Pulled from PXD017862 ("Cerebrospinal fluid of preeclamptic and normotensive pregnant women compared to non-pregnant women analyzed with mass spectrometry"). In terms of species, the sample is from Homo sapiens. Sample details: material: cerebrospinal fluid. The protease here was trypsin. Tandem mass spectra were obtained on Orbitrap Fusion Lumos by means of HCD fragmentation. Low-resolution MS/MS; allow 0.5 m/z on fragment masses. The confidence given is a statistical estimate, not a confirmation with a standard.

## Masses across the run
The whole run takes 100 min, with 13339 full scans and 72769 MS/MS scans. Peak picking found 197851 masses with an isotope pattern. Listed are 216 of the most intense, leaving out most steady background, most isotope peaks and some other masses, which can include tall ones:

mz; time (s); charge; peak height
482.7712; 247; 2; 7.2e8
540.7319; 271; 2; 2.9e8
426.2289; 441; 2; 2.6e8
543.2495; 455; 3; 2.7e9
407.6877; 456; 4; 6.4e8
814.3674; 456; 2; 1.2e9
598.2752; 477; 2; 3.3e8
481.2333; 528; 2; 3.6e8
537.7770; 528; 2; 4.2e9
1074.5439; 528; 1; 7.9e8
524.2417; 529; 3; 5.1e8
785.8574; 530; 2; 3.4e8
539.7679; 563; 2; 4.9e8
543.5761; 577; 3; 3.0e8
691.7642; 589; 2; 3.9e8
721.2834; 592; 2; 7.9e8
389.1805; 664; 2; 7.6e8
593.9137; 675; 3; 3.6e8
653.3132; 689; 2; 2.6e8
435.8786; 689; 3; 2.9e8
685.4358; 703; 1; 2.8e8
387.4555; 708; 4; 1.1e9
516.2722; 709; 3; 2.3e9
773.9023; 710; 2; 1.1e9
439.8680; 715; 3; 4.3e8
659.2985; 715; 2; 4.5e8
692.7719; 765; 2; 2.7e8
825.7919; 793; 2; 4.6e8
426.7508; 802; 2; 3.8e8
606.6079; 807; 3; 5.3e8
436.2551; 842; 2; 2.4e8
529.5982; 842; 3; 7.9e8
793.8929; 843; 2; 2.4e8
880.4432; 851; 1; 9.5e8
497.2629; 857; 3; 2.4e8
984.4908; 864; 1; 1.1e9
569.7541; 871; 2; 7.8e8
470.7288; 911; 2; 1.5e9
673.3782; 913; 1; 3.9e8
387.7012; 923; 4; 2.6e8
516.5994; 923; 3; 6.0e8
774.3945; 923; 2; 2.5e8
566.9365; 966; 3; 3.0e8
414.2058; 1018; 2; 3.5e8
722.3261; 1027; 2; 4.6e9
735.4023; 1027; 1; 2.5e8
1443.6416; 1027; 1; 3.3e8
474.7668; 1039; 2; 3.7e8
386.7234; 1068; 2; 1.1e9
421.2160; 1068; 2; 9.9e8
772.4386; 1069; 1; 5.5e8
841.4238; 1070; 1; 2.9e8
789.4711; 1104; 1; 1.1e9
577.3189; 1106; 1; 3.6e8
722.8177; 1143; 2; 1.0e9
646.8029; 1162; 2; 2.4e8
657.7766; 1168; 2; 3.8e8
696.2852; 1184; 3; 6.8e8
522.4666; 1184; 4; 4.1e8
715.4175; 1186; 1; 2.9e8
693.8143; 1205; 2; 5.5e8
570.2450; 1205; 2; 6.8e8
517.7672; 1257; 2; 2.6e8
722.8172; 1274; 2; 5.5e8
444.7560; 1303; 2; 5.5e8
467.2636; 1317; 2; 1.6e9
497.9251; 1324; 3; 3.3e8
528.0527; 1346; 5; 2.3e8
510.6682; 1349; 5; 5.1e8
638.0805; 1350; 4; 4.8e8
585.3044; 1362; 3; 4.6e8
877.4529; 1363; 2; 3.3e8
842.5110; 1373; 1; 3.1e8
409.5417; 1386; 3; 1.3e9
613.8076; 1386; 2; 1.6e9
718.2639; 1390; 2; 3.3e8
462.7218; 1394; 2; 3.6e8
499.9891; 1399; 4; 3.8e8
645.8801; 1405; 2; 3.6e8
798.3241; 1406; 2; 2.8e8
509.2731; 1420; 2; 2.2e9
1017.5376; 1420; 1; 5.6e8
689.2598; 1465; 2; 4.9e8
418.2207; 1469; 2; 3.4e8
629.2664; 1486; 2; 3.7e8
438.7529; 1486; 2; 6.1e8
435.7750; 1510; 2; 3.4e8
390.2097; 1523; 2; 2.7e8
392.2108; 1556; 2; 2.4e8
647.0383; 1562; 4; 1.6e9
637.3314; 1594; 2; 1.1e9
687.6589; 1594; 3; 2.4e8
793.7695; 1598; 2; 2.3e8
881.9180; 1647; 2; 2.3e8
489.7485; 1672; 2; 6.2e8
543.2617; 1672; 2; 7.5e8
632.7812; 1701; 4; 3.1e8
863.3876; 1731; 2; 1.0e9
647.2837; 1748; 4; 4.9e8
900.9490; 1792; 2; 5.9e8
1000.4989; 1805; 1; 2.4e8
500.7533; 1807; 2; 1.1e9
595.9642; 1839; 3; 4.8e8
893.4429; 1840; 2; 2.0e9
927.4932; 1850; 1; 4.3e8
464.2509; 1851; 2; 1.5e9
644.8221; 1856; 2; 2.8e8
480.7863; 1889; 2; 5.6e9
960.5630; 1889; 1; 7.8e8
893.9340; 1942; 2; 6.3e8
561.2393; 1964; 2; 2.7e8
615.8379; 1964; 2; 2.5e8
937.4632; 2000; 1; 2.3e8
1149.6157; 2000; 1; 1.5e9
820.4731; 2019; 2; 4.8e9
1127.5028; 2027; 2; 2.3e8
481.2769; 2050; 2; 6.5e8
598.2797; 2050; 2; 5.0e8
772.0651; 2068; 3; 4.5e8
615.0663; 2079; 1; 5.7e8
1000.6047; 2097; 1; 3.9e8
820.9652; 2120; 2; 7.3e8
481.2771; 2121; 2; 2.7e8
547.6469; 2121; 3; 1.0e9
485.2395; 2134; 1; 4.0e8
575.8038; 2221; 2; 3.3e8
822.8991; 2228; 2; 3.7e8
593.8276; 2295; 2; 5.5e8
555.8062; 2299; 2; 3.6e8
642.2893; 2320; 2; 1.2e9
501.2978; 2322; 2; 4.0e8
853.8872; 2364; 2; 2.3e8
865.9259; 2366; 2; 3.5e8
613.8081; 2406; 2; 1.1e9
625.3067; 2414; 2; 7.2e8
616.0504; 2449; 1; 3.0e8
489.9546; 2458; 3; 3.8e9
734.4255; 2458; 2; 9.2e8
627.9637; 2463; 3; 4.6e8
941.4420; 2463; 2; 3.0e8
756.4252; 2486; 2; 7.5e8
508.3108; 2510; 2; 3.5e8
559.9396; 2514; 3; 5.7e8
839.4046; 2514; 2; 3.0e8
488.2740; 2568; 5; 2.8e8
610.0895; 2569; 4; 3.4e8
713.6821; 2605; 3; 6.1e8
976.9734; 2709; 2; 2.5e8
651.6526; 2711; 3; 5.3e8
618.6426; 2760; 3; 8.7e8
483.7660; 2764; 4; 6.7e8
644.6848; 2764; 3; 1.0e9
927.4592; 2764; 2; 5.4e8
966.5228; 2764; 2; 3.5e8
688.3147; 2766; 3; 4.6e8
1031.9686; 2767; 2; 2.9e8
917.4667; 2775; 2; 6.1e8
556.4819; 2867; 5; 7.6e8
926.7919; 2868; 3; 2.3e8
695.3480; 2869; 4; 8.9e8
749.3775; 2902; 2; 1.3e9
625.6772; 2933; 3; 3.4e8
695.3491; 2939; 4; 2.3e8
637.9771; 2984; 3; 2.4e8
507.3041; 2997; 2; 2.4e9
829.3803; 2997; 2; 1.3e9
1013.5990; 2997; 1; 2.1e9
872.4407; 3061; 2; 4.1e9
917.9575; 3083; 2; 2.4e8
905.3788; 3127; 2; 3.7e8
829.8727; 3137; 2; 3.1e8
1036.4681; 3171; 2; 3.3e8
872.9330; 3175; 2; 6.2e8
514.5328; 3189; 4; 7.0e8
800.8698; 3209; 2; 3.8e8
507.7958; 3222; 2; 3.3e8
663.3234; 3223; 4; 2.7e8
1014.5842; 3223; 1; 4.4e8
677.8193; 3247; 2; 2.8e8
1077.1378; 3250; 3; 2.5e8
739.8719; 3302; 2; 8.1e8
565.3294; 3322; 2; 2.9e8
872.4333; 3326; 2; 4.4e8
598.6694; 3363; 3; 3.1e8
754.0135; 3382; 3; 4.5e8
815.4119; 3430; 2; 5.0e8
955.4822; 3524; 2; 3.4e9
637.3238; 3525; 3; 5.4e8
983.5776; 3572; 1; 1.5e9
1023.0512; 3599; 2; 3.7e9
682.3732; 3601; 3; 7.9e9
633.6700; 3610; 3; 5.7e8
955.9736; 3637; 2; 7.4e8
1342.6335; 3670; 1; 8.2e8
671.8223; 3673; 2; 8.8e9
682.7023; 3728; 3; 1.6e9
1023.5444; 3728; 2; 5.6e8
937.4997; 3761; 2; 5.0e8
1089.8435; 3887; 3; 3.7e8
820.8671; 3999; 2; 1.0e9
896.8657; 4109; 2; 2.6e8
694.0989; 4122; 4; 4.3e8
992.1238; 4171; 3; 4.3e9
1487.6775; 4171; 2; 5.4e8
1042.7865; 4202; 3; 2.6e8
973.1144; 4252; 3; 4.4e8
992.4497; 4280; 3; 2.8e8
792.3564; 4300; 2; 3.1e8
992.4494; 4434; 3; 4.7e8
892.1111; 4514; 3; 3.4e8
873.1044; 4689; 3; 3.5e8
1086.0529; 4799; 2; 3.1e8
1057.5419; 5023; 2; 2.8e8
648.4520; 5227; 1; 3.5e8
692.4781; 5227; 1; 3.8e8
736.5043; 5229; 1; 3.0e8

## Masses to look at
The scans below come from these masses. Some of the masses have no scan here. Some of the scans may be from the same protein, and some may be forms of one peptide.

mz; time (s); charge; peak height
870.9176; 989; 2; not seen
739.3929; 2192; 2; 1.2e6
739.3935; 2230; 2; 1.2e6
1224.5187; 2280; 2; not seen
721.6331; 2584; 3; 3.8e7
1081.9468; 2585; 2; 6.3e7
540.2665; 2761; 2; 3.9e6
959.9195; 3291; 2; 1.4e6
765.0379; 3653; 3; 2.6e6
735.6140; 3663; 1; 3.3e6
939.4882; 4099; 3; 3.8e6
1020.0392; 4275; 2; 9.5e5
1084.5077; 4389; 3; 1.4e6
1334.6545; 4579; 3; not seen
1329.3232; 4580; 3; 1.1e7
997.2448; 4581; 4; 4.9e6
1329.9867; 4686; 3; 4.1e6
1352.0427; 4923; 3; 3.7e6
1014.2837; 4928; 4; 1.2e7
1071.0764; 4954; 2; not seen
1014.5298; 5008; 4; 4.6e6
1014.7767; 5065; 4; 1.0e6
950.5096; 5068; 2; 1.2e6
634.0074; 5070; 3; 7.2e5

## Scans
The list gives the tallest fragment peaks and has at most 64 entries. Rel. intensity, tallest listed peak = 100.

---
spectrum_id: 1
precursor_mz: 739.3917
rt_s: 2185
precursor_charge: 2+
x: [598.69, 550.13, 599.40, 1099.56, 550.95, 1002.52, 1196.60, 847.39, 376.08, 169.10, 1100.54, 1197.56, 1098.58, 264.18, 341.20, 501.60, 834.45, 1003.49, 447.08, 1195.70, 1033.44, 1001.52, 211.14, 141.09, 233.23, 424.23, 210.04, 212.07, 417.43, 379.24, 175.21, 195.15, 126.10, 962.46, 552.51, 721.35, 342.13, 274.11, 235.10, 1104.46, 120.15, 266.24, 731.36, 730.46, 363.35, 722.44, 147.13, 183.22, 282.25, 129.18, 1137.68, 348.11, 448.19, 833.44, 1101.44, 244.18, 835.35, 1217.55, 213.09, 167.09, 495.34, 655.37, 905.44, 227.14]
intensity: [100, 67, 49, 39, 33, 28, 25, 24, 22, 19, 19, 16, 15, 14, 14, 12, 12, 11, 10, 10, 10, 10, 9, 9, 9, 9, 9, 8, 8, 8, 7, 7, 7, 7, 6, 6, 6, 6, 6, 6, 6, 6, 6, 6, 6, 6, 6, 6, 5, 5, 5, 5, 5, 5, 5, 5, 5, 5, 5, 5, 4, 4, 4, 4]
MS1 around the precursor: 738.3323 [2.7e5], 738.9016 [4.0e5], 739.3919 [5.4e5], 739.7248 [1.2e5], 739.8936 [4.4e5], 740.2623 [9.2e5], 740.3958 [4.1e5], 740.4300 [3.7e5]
ID: APLPPPAPSQFQ[+0.9840]AR
Probability: 0.50
Alternatives: APLPPPAPSQ[+0.9840]FQAR (0.45)
Localization is not certain.
From: Neurosecretory protein VGF (VGF, O15240)
Assigned peaks, taking the likeliest candidate: 120.15 -> immonium F, 141.09 -> a2, 169.10 -> b2, 175.21 -> y1, 264.18 -> b3-H2O, 282.25 -> b3, 379.24 -> b4, 550.13 -> y10^2, 598.69 -> y11^2, 655.37 -> y12^2, 730.46 -> precursor-H2O^2, 834.45 -> y7, 835.35 -> y7+i, 905.44 -> y8, 1002.52 -> y9, 1003.49 -> y9+i, 1099.56 -> y10, 1100.54 -> y10+i, 1196.60 -> y11, 1197.56 -> y11+i

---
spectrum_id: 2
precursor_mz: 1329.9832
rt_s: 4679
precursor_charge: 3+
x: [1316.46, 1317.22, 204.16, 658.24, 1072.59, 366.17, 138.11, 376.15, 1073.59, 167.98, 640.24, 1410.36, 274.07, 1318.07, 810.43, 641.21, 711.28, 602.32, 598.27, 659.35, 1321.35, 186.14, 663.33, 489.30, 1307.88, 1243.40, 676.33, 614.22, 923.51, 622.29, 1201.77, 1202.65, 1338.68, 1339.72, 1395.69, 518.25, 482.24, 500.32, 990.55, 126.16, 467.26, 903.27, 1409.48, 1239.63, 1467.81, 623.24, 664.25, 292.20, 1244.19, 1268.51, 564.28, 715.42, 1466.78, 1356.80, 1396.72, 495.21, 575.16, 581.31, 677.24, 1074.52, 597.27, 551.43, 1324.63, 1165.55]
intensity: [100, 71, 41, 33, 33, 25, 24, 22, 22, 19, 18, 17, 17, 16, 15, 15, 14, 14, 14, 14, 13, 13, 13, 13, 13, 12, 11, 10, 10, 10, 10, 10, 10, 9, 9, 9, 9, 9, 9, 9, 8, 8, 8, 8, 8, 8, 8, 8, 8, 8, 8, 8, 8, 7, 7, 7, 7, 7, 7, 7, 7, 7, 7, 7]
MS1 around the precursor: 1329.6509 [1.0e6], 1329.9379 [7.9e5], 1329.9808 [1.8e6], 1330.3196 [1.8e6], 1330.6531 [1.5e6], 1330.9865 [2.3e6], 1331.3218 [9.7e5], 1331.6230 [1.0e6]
ID: SSGTGQGTPFSYSVPGQAN[+0.9840]EIVLLEAGHEPMELLINDK picked at isotope +1
Probability: 0.70
Alternatives: SSGTGQGTPFSYSVPGQ[+0.9840]ANEIVLLEAGHEPMELLINDK picked at isotope +1 (0.15); other (0.15)
From: Neuronal pentraxin receptor (NPTXR, O95502)
Assigned peaks, taking the likeliest candidate: 204.16 -> a3, 376.15 -> y3, 489.30 -> y4, 500.32 -> b6-H2O, 518.25 -> b6, 575.16 -> b7, 602.32 -> y5, 658.24 -> b8-H2O, 659.35 -> b8-H2O+i, 676.33 -> b8, 715.42 -> y6, 990.55 -> b11-NH3, 1072.59 -> y9, 1073.59 -> y9+i, 1201.77 -> y10, 1239.63 -> y22^2 or b13-H2O, 1316.46 -> y24^2, 1338.68 -> y11, 1339.72 -> y11+i, 1395.69 -> y12, 1396.72 -> y12+i, 1409.48 -> y26^2, 1466.78 -> y13, 1467.81 -> y13+i

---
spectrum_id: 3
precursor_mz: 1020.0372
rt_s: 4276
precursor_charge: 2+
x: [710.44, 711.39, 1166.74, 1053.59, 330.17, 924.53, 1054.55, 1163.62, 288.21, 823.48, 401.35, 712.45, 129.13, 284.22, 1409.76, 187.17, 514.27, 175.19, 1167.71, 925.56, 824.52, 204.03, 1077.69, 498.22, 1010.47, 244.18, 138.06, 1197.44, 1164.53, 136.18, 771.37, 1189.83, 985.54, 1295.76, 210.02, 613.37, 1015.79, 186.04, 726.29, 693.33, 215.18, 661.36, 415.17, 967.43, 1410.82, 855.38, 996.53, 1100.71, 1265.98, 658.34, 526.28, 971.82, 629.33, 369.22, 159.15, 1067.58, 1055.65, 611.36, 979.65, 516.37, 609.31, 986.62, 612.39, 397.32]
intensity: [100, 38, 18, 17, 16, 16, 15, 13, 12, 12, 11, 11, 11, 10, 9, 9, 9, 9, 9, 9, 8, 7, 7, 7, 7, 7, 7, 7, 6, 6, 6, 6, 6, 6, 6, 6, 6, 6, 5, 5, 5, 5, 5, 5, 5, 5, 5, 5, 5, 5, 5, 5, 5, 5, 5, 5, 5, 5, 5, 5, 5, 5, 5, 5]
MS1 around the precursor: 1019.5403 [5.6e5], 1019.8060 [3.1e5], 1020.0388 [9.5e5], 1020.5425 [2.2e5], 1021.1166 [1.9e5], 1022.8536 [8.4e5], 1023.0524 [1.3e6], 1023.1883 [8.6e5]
ID: TLDLGENQ[+0.9840]LETLPPDLLR picked at isotope +1
Probability: 0.50
Alternatives: TLDLGEN[+0.9840]QLETLPPDLLR picked at isotope +1 (0.40)
From: Leucine-rich alpha-2-glycoprotein (LRG1, P02750)
Assigned peaks, taking the likeliest candidate: 175.19 -> y1, 187.17 -> a2, 215.18 -> b2, 288.21 -> y2, 330.17 -> b3, 401.35 -> y3, 415.17 -> a4, 498.22 -> y4-H2O, 516.37 -> y4, 611.36 -> b6-H2O, 613.37 -> y5, 629.33 -> b6, 693.33 -> y6-NH3, 710.44 -> y6, 711.39 -> y6+i, 726.29 -> b7-NH3, 823.48 -> y7, 855.38 -> b8-NH3, 924.53 -> y8, 925.56 -> y8+i, 967.43 -> b9-H2O, 985.54 -> b9, 986.62 -> b9+i, 1053.59 -> y9, 1166.74 -> y10, 1167.71 -> y10+i, 1295.76 -> y11, 1409.76 -> y12, 1410.82 -> y12+i

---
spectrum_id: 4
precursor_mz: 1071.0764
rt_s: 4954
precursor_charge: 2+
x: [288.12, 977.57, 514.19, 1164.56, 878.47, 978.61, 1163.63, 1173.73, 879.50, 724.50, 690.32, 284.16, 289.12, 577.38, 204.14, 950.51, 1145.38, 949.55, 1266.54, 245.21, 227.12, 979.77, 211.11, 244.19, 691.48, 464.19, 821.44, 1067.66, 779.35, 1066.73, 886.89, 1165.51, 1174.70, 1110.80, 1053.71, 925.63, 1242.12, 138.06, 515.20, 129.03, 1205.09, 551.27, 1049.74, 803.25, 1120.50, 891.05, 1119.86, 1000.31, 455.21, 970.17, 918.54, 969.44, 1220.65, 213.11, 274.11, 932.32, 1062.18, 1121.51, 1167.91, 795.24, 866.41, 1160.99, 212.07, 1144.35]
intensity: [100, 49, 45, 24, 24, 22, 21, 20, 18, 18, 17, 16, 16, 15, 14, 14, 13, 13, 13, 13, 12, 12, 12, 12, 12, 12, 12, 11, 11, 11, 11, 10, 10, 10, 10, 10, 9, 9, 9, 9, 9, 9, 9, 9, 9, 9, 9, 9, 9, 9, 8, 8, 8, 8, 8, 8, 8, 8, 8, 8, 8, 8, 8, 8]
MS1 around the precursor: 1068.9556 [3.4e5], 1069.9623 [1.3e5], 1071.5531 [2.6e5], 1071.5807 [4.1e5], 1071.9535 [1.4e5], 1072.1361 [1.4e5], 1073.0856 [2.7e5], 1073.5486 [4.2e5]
ID: AVVHGILMGVPVPFPIPEPDG
Probability: 0.99
From: NPC intracellular cholesterol transporter 2 (NPC2, P61916)
Assigned peaks: 288.12 -> y3, 464.19 -> b5, 514.19 -> y5, 515.20 -> y5+i, 577.38 -> b6, 690.32 -> b7, 724.50 -> y7, 821.44 -> b8, 878.47 -> b9, 949.55 -> a10, 977.57 -> b10, 978.61 -> b10+i, 1062.18 -> precursor-H2O^2, 1067.66 -> y10, 1164.56 -> y11, 1165.51 -> y11+i, 1173.73 -> b12, 1174.70 -> b12+i

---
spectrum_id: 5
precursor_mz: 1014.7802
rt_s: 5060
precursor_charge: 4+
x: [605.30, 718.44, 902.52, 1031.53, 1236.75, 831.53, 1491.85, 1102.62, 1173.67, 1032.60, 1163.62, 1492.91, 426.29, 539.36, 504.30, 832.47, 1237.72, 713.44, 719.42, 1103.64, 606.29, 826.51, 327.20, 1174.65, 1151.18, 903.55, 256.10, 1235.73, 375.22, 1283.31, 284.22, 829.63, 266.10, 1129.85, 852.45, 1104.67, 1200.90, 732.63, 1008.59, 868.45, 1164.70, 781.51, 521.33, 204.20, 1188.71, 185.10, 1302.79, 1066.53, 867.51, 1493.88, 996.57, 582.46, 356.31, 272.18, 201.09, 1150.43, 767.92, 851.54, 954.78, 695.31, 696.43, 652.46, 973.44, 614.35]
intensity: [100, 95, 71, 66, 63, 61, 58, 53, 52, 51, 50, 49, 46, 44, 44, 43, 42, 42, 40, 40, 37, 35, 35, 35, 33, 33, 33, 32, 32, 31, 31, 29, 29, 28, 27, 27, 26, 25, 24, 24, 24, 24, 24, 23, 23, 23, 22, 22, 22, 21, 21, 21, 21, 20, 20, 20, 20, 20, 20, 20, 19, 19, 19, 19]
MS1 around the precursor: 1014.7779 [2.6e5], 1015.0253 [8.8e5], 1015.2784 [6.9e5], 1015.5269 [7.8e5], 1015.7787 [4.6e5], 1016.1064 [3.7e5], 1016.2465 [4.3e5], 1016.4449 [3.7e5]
ID: ALAAVLLQ[+0.9840]ALDRPASPPAPSGSQQGPEEEAAEALLTETVR picked at isotope +1
Probability: 0.80
Alternatives: ALAAVLLQALDRPASPPAPSGSQ[+0.9840]QGPEEEAAEALLTETVR picked at isotope +1 (0.10); other (0.10)
From: Neurosecretory protein VGF (VGF, O15240)
Assigned peaks, taking the likeliest candidate: 185.10 -> b2, 256.10 -> b3, 327.20 -> b4, 375.22 -> y3, 426.29 -> b5, 504.30 -> y4, 521.33 -> b6-H2O, 539.36 -> b6, 605.30 -> y5, 606.29 -> y5+i, 652.46 -> b7, 718.44 -> y6, 719.42 -> y6+i, 781.51 -> b8, 829.63 -> y15^2, 831.53 -> y7, 852.45 -> b9, 902.52 -> y8, 903.55 -> y8+i, 1031.53 -> y9, 1032.60 -> y9+i, 1102.62 -> y10, 1103.64 -> y10+i, 1150.43 -> y22^2, 1173.67 -> y11, 1174.65 -> y11+i, 1236.75 -> b12, 1237.72 -> b12+i, 1302.79 -> y12, 1491.85 -> b15, 1492.91 -> b15+i

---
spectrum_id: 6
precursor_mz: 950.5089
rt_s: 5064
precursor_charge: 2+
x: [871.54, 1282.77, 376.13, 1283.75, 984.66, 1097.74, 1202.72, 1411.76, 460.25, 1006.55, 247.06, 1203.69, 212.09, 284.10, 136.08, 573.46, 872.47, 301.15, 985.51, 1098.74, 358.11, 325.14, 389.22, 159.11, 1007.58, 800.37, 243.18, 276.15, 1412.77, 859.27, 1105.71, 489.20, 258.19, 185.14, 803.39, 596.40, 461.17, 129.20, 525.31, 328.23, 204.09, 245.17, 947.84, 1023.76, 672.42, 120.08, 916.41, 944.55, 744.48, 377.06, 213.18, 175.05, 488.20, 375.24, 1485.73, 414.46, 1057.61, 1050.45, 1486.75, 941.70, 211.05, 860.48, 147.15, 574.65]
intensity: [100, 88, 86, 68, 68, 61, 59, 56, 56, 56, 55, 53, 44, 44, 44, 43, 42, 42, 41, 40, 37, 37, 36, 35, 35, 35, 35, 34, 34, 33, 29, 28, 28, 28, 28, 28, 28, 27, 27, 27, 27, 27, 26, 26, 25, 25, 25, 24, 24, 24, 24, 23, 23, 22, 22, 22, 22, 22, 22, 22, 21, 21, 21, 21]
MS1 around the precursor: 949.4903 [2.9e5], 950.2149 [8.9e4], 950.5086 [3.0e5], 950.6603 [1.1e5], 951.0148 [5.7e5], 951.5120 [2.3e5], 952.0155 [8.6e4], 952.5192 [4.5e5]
ID: MDQ[+0.9840]LEGQLLAQVLALEK
Probability: 0.90
Alternatives: MDQLEGQ[+0.9840]LLAQVLALEK (0.05)
Localization is not certain.
From: Neuronal pentraxin receptor (NPTXR, O95502)
Assigned peaks, taking the likeliest candidate: 129.20 -> y1-H2O, 147.15 -> y1, 247.06 -> b2, 258.19 -> y2-H2O, 276.15 -> y2, 358.11 -> b3-H2O, 376.13 -> b3, 377.06 -> b3+i, 389.22 -> y3, 460.25 -> y4, 489.20 -> b4, 573.46 -> y5, 574.65 -> y5+i, 672.42 -> y6, 800.37 -> y7, 803.39 -> b7, 871.54 -> y8, 872.47 -> y8+i, 916.41 -> b8, 941.70 -> precursor-H2O^2, 984.66 -> y9, 985.51 -> y9+i, 1097.74 -> y10, 1098.74 -> y10+i, 1282.77 -> y12, 1283.75 -> y12+i, 1411.76 -> y13, 1412.77 -> y13+i

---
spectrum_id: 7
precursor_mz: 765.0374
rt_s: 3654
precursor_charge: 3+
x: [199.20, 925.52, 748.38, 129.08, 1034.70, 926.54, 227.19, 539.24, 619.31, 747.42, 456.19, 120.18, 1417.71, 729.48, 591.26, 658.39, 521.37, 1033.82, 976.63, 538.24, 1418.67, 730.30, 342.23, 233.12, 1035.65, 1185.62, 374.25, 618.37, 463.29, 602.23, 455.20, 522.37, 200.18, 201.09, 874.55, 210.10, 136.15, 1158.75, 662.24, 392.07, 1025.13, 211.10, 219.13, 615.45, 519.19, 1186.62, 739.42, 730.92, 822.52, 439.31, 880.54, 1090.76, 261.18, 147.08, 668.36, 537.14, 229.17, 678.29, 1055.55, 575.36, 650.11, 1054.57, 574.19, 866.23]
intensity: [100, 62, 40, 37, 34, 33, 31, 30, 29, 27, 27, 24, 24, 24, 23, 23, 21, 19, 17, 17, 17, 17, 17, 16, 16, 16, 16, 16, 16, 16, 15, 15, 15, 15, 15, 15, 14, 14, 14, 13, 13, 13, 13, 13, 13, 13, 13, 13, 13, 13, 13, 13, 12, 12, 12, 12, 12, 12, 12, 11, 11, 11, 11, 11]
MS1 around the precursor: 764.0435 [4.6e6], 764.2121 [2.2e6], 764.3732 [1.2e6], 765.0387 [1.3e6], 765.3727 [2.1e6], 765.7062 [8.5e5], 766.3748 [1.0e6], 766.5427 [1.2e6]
ID: IIDGGSGYLCEMEPVAHFGLGK
Probability: 0.99
From: Cartilage acidic protein 1 (CRTAC1, Q9NQ79)
Assigned peaks: 120.18 -> immonium F, 129.08 -> y1-H2O, 136.15 -> immonium Y, 147.08 -> y1, 199.20 -> a2, 227.19 -> b2, 261.18 -> y5^2, 342.23 -> b3, 374.25 -> y4, 456.19 -> b5, 463.29 -> y9^2, 521.37 -> y5, 658.39 -> y6, 729.48 -> y7, 925.52 -> y9, 926.54 -> y9+i, 976.63 -> y19^2, 1025.13 -> y20-H2O^2, 1054.57 -> y10, 1090.76 -> y21^2, 1185.62 -> y11, 1186.62 -> y11+i, 1417.71 -> y13, 1418.67 -> y13+i

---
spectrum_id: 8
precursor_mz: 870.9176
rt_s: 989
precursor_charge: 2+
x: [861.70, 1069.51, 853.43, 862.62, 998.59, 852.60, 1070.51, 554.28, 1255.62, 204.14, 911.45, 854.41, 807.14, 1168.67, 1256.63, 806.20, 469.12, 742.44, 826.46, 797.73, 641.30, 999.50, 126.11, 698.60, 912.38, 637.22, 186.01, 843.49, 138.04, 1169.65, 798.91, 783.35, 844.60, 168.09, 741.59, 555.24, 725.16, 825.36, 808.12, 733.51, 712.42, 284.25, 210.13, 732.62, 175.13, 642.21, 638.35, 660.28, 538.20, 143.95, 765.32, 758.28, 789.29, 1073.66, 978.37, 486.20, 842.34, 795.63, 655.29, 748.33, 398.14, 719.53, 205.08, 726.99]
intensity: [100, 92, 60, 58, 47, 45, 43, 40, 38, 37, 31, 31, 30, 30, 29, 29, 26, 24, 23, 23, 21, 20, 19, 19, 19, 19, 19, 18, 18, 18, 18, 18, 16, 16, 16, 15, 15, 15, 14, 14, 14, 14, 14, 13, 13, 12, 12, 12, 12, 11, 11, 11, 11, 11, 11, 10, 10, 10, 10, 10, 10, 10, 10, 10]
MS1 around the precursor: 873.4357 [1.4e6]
ID: GGADNASVASGAAASPGPQR
Probability: 0.99
From: Neuronal pentraxin receptor (NPTXR, O95502)
Assigned peaks: 168.09 -> b3-H2O, 175.13 -> y1, 186.01 -> b3, 398.14 -> b5-NH3, 469.12 -> b6-NH3, 486.20 -> b6, 554.28 -> y5, 641.30 -> y6, 655.29 -> b8-NH3, 712.42 -> y7, 783.35 -> y8, 842.34 -> y19^2, 861.70 -> precursor-H2O^2, 911.45 -> y10, 912.38 -> y10+i, 998.59 -> y11, 999.50 -> y11+i, 1069.51 -> y12, 1070.51 -> y12+i, 1168.67 -> y13, 1169.65 -> y13+i, 1255.62 -> y14, 1256.63 -> y14+i

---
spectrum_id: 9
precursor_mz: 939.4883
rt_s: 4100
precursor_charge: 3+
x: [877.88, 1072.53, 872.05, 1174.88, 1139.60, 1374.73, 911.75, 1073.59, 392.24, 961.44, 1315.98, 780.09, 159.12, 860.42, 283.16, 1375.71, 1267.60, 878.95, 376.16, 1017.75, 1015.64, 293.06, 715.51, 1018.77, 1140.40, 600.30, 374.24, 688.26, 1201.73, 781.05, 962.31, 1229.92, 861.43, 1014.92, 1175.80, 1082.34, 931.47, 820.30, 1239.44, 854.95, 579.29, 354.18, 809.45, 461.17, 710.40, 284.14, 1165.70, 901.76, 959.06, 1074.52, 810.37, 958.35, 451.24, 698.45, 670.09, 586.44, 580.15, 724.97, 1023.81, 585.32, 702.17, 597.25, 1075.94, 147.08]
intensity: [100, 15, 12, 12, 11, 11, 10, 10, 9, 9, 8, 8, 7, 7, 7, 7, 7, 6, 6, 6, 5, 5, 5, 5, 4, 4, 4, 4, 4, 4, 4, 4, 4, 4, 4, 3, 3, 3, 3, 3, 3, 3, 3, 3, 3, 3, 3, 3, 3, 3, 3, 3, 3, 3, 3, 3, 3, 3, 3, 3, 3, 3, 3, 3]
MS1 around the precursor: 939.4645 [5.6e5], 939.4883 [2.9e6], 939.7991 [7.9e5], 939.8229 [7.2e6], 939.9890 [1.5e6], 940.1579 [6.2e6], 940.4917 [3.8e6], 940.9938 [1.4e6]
ID: SVPGQANEIVLLEAGHEPMELLINDK
Probability: 0.99
From: Neuronal pentraxin receptor (NPTXR, O95502)
Assigned peaks: 147.08 -> y1, 159.12 -> a2, 376.16 -> y3, 392.24 -> b8^2, 451.24 -> b5-H2O, 585.32 -> y5-NH3, 715.51 -> y6, 854.95 -> y15^2, 877.88 -> y24^3, 911.75 -> y16^2, 961.44 -> y17^2, 1017.75 -> y18^2, 1072.53 -> y9, 1073.59 -> y9+i, 1082.34 -> y19^2, 1174.88 -> y21^2, 1201.73 -> y10, 1315.98 -> y24^2

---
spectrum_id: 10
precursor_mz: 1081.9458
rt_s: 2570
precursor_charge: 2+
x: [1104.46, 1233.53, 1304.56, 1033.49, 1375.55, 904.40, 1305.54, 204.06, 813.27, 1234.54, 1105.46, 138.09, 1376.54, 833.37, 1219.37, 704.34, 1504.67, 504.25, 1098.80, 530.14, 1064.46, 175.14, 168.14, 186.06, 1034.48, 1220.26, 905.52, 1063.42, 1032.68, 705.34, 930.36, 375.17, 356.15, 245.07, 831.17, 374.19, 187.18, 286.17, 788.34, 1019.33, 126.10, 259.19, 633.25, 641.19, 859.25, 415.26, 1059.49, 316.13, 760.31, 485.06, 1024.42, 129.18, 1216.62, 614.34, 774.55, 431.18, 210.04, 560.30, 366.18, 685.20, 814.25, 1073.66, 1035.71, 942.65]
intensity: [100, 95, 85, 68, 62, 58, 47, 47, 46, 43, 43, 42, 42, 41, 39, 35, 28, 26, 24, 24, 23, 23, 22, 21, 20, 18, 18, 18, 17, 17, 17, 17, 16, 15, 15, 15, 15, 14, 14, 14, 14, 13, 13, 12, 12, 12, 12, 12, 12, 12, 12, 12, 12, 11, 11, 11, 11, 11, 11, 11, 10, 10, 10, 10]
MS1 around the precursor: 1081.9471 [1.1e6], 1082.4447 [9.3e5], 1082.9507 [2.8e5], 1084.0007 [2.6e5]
ID: VGEEDEEAAEAEAEAEEAER
Probability: 0.99
From: Neurosecretory protein VGF (VGF, O15240)
Assigned peaks: 129.18 -> a2, 175.14 -> y1, 286.17 -> b3, 375.17 -> y3, 415.26 -> b4, 504.25 -> y4, 530.14 -> b5, 633.25 -> y5, 641.19 -> b6-H2O, 704.34 -> y6, 705.34 -> y6+i, 760.31 -> a7, 788.34 -> b7, 833.37 -> y7, 859.25 -> b8, 904.40 -> y8, 905.52 -> y8+i, 930.36 -> b9, 1032.68 -> y19^2, 1033.49 -> y9, 1034.48 -> y9+i, 1059.49 -> b10, 1104.46 -> y10, 1105.46 -> y10+i, 1233.53 -> y11, 1234.54 -> y11+i, 1304.56 -> y12, 1305.54 -> y12+i, 1375.55 -> y13, 1376.54 -> y13+i, 1504.67 -> y14

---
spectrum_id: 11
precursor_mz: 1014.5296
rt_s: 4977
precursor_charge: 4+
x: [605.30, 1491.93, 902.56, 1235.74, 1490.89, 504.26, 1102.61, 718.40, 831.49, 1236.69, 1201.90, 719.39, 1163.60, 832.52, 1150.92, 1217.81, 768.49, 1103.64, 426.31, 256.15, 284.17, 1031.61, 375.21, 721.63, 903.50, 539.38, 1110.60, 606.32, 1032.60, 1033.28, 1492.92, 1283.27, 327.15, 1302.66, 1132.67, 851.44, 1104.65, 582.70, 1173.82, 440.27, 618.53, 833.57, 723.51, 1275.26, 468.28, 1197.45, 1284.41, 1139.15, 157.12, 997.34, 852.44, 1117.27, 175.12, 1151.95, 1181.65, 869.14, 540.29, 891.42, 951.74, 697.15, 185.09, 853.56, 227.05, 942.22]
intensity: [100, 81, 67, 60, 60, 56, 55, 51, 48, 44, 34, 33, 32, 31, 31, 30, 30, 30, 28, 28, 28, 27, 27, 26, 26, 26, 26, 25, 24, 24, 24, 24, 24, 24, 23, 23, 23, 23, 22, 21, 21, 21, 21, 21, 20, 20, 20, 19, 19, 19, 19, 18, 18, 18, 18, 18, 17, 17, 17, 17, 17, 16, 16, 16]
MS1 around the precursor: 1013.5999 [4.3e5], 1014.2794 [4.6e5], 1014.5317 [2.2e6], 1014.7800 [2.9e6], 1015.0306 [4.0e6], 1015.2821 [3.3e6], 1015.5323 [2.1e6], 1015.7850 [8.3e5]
ID: ALAAVLLQALDRPASPPAPSGSQQ[+0.9840]GPEEEAAEALLTETVR
Probability: 0.15
Alternatives: ALAAVLLQALDRPASPPAPSGSQ[+0.9840]QGPEEEAAEALLTETVR (0.15); other (0.70)
Localization is not certain.
From: Neurosecretory protein VGF (VGF, O15240), if the peptide is right
Assigned peaks, taking the likeliest candidate: 157.12 -> a2 or y1-H2O, 175.12 -> y1, 185.09 -> b2, 256.15 -> b3, 327.15 -> b4, 375.21 -> y3, 426.31 -> b5, 504.26 -> y4, 539.38 -> b6, 605.30 -> y5, 606.32 -> y5+i, 618.53 -> b12^2, 718.40 -> y6, 831.49 -> y7, 832.52 -> y7+i, 851.44 -> b9, 902.56 -> y8, 903.50 -> y8+i, 1031.61 -> y9, 1102.61 -> y10, 1103.64 -> y10+i, 1150.92 -> y22^2, 1217.81 -> b12-H2O, 1235.74 -> b12, 1236.69 -> b12+i, 1283.27 -> y25^2, 1302.66 -> y12, 1490.89 -> b15

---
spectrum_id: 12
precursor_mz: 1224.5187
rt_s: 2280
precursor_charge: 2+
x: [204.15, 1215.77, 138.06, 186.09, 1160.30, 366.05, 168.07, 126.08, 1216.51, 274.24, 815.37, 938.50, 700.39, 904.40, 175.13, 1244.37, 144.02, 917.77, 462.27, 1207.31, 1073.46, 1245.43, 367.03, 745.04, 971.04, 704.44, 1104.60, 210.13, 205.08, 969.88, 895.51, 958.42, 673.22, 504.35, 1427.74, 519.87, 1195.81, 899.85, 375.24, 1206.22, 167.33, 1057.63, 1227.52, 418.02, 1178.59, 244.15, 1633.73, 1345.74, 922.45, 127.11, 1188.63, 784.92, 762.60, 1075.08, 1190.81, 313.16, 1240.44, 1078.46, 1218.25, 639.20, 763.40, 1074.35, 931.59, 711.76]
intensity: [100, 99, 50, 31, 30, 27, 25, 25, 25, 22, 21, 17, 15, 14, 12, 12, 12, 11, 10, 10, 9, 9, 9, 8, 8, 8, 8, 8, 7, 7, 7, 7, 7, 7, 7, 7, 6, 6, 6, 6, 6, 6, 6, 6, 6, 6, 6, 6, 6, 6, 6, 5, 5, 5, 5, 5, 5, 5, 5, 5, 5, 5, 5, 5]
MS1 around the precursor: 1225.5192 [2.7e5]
Against scan 10, this peptide measures about 285.15 Da heavier. Shared peaks include that scan's y1, y3, y4, y6, y8 and y10. Shifted by that mass: that scan's b4 to 700.39 (b6 here), b5 to 815.37 (b7 here), b7 to 1073.46 (b9 here).
ID: ERVGEEDEEAAEAEAEAEEAER
Probability: 0.99
From: Neurosecretory protein VGF (VGF, O15240)
Assigned peaks: 175.13 -> y1, 375.24 -> y3, 504.35 -> y4, 700.39 -> b6, 704.44 -> y6, 815.37 -> b7, 904.40 -> y8, 1073.46 -> b9, 1074.35 -> b9+i, 1104.60 -> y10, 1160.30 -> y21^2, 1215.77 -> precursor-H2O^2, 1633.73 -> y15

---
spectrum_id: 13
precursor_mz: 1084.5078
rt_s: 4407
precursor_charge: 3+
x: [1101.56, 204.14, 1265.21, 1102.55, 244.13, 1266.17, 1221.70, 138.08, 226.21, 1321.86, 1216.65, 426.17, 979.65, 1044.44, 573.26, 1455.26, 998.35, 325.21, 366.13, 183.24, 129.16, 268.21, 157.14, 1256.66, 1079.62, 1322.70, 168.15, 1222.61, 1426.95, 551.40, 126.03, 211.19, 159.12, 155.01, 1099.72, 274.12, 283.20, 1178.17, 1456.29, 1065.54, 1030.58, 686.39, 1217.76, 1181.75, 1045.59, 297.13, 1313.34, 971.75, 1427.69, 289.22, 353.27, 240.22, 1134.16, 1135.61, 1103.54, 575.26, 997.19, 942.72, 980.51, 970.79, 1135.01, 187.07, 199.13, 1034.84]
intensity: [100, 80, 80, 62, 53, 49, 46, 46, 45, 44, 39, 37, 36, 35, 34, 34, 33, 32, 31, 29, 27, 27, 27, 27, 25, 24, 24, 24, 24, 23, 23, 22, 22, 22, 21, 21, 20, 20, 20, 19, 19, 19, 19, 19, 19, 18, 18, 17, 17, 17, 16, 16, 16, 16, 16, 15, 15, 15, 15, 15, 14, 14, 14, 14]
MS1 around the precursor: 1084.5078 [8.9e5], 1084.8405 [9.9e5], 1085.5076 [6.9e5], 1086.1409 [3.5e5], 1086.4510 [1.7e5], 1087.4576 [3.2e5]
ID: GVSVGPILSSSASDIFC[+57.0215]DNEN[+0.9840]GPNFLFHNR
Probability: 0.90
From: Cartilage acidic protein 1 (CRTAC1, Q9NQ79)
Assigned peaks: 129.16 -> a2, 157.14 -> b2, 226.21 -> b3-H2O, 244.13 -> b3, 289.22 -> y2, 325.21 -> b4-H2O, 426.17 -> y3, 551.40 -> y9^2, 573.26 -> y4, 686.39 -> y5, 970.79 -> y26^3, 998.35 -> y16^2, 1044.44 -> y8, 1045.59 -> y8+i, 1065.54 -> y29^3, 1101.56 -> y9, 1102.55 -> y9+i, 1178.17 -> y20^2, 1216.65 -> y10, 1217.76 -> y10+i, 1221.70 -> y21^2, 1265.21 -> y22^2, 1321.86 -> y23^2, 1426.95 -> y25^2, 1455.26 -> y26^2

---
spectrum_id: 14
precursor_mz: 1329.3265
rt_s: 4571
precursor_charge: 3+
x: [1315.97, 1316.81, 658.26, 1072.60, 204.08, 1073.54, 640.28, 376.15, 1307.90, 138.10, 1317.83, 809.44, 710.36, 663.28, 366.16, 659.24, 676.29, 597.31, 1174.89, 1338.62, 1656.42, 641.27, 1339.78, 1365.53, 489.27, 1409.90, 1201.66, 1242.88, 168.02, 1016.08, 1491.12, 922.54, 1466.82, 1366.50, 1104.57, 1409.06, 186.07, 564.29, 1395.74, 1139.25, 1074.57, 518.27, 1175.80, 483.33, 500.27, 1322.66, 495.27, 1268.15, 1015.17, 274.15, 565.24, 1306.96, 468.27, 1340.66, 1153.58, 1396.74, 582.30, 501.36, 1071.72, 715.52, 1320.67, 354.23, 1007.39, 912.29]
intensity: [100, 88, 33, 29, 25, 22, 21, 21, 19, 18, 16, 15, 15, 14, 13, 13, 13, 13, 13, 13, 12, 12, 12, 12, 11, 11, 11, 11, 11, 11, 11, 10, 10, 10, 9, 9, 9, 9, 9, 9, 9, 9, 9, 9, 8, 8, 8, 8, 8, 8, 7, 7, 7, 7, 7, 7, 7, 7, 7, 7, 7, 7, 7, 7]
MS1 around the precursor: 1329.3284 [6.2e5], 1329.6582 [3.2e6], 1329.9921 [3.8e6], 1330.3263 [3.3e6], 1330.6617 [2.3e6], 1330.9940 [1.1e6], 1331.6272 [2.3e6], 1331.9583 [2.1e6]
Compared with scan 9, this peptide measures about 1169.51 Da heavier. The peaks in common include scan 9's y3, y6, y9, y10, y21^2 and y24^2.
ID: SSGTGQGTPFSYSVPGQANEIVLLEAGHEPMELLINDK
Probability: 0.90
From: Neuronal pentraxin receptor (NPTXR, O95502)
Assigned peaks: 204.08 -> a3, 376.15 -> y3, 489.27 -> y4, 500.27 -> b6-H2O, 518.27 -> b6, 658.26 -> b8-H2O, 676.29 -> b8, 715.52 -> y6, 912.29 -> b19^2, 1007.39 -> b11, 1072.60 -> y9, 1073.54 -> y9+i, 1104.57 -> y30^3, 1139.25 -> y20^2, 1153.58 -> b12-NH3, 1174.89 -> y21^2, 1201.66 -> y10, 1315.97 -> y24^2, 1320.67 -> y11-H2O, 1338.62 -> y11, 1339.78 -> y11+i, 1365.53 -> y25^2, 1395.74 -> y12, 1396.74 -> y12+i, 1409.06 -> y26^2, 1466.82 -> y13

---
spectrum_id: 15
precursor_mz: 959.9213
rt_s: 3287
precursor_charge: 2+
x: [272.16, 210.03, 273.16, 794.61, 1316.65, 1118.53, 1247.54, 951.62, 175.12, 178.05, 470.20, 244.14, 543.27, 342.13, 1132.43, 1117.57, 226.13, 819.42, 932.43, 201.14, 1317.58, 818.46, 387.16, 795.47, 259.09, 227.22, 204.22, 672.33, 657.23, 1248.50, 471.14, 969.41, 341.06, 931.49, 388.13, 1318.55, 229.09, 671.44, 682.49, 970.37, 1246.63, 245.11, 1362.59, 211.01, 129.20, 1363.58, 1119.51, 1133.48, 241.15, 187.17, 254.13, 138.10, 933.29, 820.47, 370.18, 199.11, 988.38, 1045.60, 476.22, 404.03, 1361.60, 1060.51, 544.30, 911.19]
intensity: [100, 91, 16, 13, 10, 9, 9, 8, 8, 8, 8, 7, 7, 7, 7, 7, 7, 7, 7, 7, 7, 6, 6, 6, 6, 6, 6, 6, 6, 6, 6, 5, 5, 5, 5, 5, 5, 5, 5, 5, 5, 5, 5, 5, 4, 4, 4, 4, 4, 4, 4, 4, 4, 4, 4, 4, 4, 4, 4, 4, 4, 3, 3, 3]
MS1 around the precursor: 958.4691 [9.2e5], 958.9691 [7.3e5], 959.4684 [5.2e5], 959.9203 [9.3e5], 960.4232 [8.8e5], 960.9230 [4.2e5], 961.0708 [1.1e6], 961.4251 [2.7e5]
ID: N[+0.9840]SEPQ[+0.9840]DEGELFQGVDPR
Probability: 0.60
Alternatives: N[+0.9840]SEPQDEGELFQ[+0.9840]GVDPR (0.10); NSEPQ[+0.9840]DEGELFQGVDPR picked at isotope +1 (0.05); NSEPQ[+0.9840]DEGELFQ[+0.9840]GVDPR (0.05); other (0.20)
From: Neurosecretory protein VGF (VGF, O15240), if the peptide is right
Assigned peaks, taking the likeliest candidate: 175.12 -> y1, 254.13 -> y2-H2O, 272.16 -> y2, 370.18 -> y3-NH3, 387.16 -> y3, 543.27 -> y5, 544.30 -> y5+i, 671.44 -> y6, 794.61 -> y14^2, 818.46 -> y7, 931.49 -> y8, 951.62 -> precursor-NH3^2, 988.38 -> b9, 1060.51 -> y9, 1117.57 -> y10, 1246.63 -> y11, 1248.50 -> b11, 1361.60 -> y12

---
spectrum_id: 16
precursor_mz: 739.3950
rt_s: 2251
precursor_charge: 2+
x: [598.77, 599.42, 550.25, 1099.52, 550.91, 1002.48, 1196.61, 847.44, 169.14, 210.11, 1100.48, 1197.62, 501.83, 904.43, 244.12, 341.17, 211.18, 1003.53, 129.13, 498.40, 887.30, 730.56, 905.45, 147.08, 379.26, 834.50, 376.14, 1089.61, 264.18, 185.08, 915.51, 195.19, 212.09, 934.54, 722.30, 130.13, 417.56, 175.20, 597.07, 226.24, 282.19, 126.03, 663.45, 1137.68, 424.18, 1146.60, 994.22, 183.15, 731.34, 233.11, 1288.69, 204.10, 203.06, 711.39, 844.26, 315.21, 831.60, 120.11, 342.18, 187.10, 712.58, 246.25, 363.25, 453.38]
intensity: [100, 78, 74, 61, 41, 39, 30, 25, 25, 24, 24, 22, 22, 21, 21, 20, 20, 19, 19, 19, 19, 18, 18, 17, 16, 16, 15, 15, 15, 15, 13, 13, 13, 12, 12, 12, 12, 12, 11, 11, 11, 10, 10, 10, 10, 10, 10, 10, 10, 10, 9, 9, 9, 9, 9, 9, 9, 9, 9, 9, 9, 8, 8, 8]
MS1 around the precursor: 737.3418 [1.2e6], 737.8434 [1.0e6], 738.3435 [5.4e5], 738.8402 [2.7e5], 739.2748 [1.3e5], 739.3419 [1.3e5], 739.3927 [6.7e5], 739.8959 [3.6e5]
ID: APLPPPAPSQFQ[+0.9840]AR
Probability: 0.55
Alternatives: APLPPPAPSQ[+0.9840]FQAR (0.40)
Localization is not certain.
From: Neurosecretory protein VGF (VGF, O15240)
Assigned peaks, taking the likeliest candidate: 120.11 -> immonium F, 169.14 -> b2, 175.20 -> y1, 246.25 -> y2, 264.18 -> b3-H2O, 282.19 -> b3, 379.26 -> b4, 453.38 -> y8^2, 501.83 -> y9^2, 550.25 -> y10^2, 598.77 -> y11^2, 730.56 -> precursor-H2O^2, 834.50 -> y7, 905.45 -> y8, 1002.48 -> y9, 1003.53 -> y9+i, 1099.52 -> y10, 1100.48 -> y10+i, 1196.61 -> y11, 1197.62 -> y11+i

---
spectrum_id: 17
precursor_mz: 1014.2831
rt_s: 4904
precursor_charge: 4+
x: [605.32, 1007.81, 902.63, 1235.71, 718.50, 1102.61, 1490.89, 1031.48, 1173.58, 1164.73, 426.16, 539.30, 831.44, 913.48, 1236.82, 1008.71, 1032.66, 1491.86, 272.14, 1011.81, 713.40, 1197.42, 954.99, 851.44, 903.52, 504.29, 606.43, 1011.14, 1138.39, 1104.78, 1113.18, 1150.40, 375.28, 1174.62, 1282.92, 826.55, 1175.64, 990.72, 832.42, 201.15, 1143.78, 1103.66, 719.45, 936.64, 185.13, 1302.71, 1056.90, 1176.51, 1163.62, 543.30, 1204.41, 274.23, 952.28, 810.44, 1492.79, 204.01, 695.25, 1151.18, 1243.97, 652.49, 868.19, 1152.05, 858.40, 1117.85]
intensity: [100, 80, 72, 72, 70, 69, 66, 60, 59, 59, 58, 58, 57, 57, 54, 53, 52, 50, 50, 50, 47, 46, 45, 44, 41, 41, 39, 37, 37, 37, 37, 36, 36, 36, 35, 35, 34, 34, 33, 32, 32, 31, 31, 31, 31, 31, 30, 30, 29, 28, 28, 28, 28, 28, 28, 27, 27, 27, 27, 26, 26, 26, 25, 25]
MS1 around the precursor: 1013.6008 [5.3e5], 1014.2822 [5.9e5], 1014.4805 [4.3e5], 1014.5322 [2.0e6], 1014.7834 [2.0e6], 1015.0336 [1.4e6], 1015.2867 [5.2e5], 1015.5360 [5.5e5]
ID: ALAAVLLQALDRPASPPAPSGSQQGPEEEAAEALLTETVR
Probability: 0.99
From: Neurosecretory protein VGF (VGF, O15240)
Assigned peaks: 185.13 -> b2, 274.23 -> y2, 375.28 -> y3, 426.16 -> b5, 504.29 -> y4, 539.30 -> b6, 605.32 -> y5, 606.43 -> y5+i, 652.49 -> b7, 718.50 -> y6, 719.45 -> y6+i, 831.44 -> y7, 832.42 -> y7+i, 851.44 -> b9, 858.40 -> y16^2, 902.63 -> y8, 903.52 -> y8+i, 1031.48 -> y9, 1102.61 -> y10, 1103.66 -> y10+i, 1150.40 -> y22^2, 1173.58 -> y11, 1174.62 -> y11+i, 1204.41 -> y35-H2O^3, 1235.71 -> b12, 1236.82 -> b12+i, 1282.92 -> y25^2, 1302.71 -> y12, 1490.89 -> b15, 1491.86 -> b15+i

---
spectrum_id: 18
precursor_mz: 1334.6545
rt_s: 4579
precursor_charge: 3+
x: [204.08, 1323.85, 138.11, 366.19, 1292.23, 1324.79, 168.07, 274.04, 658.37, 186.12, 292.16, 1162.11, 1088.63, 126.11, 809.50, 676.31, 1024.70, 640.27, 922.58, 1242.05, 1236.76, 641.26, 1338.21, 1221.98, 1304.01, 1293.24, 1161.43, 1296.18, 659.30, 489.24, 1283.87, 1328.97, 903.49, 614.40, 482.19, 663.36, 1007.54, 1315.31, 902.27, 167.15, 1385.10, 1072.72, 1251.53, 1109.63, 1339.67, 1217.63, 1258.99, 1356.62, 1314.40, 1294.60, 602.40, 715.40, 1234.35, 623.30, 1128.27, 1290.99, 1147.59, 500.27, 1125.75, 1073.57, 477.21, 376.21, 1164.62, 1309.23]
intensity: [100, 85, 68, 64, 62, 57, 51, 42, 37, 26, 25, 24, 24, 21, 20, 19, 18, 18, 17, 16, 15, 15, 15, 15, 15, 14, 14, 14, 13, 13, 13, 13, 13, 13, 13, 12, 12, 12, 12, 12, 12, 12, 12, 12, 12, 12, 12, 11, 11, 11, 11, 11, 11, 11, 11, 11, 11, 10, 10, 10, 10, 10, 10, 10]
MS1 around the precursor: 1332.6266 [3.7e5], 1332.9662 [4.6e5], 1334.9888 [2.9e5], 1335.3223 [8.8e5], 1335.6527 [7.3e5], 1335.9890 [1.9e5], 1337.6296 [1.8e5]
ID: SSGTGQGTPFSYSVPGQANEIVLLEAGHEPM[+15.9949]ELLINDK
Probability: 0.50
Alternatives: SSGTGQGTPFSYSVP[+15.9949]GQANEIVLLEAGHEPMELLINDK (0.05); SSGTGQGTPFSYSVPGQANEIVLLEAGHEP[+15.9949]MELLINDK (0.05); other (0.40)
Localization is not certain.
From: Neuronal pentraxin receptor (NPTXR, O95502), if the peptide is right
Assigned peaks, taking the likeliest candidate: 204.08 -> a3, 376.21 -> y3, 489.24 -> y4, 500.27 -> b6-H2O, 602.40 -> y5, 658.37 -> b8-H2O, 676.31 -> b8, 715.40 -> y6, 903.49 -> b19-H2O^2 or b10-NH3, 1007.54 -> b11, 1024.70 -> b21-H2O^2, 1088.63 -> y9, 1217.63 -> y10, 1296.18 -> b26^2, 1323.85 -> y24^2, 1328.97 -> precursor-H2O^3, 1339.67 -> b14-NH3, 1356.62 -> b14

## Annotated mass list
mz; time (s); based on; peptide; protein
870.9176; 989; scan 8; GGADNASVASGAAASPGPQR; NPTXR
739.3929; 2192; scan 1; APLPPPAPSQFQ[+0.9840]AR (site uncertain); VGF
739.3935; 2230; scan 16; APLPPPAPSQFQ[+0.9840]AR (site uncertain); VGF
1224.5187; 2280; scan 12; ERVGEEDEEAAEAEAEAEEAER; VGF
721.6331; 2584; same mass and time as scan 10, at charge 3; VGEEDEEAAEAEAEAEEAER; VGF
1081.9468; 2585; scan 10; VGEEDEEAAEAEAEAEEAER; VGF
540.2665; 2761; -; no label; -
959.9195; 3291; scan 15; N[+0.9840]SEPQ[+0.9840]DEGELFQGVDPR (uncertain); VGF, if the peptide is right
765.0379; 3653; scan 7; IIDGGSGYLCEMEPVAHFGLGK; CRTAC1
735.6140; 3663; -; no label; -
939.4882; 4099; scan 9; SVPGQANEIVLLEAGHEPMELLINDK; NPTXR
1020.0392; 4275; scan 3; TLDLGENQ[+0.9840]LETLPPDLLR picked at isotope +1 (uncertain); LRG1
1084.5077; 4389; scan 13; GVSVGPILSSSASDIFC[+57.0215]DNEN[+0.9840]GPNFLFHNR; CRTAC1
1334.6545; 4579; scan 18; SSGTGQGTPFSYSVPGQANEIVLLEAGHEPM[+15.9949]ELLINDK (only a guess); NPTXR, if the peptide is right
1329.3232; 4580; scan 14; SSGTGQGTPFSYSVPGQANEIVLLEAGHEPMELLINDK; NPTXR
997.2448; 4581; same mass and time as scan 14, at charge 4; SSGTGQGTPFSYSVPGQANEIVLLEAGHEPMELLINDK; NPTXR
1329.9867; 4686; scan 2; SSGTGQGTPFSYSVPGQAN[+0.9840]EIVLLEAGHEPMELLINDK picked at isotope +1 (uncertain); NPTXR
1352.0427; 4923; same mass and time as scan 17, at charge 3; ALAAVLLQALDRPASPPAPSGSQQGPEEEAAEALLTETVR; VGF
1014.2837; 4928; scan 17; ALAAVLLQALDRPASPPAPSGSQQGPEEEAAEALLTETVR; VGF
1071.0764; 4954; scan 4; AVVHGILMGVPVPFPIPEPDG; NPC2
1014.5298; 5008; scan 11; ALAAVLLQALDRPASPPAPSGSQQ[+0.9840]GPEEEAAEALLTETVR (only a guess); VGF, if the peptide is right
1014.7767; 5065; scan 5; ALAAVLLQ[+0.9840]ALDRPASPPAPSGSQQGPEEEAAEALLTETVR picked at isotope +1 (uncertain); VGF
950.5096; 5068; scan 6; MDQ[+0.9840]LEGQLLAQVLALEK (site uncertain); NPTXR
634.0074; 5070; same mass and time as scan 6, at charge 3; MDQ[+0.9840]LEGQLLAQVLALEK (site uncertain); NPTXR

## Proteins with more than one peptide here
- Scans 1, 5, 10, 12, 16 and 17: 4 peptides of Neurosecretory protein VGF (VGF, O15240). These scans cover residues 81-120, 221-234 and 376-397 of its 615 residues. Scans 11 and 15 may belong here too.
- Scans 2, 6, 8, 9 and 14: 4 peptides of Neuronal pentraxin receptor (NPTXR, O95502). These scans cover residues 38-57, 235-251 and 329-366 of its 500 residues. Scan 18 may belong here too.
- Scans 7 and 13: 2 peptides of Cartilage acidic protein 1 (CRTAC1, Q9NQ79). These scans cover residues 242-271 and 476-497 of its 661 residues.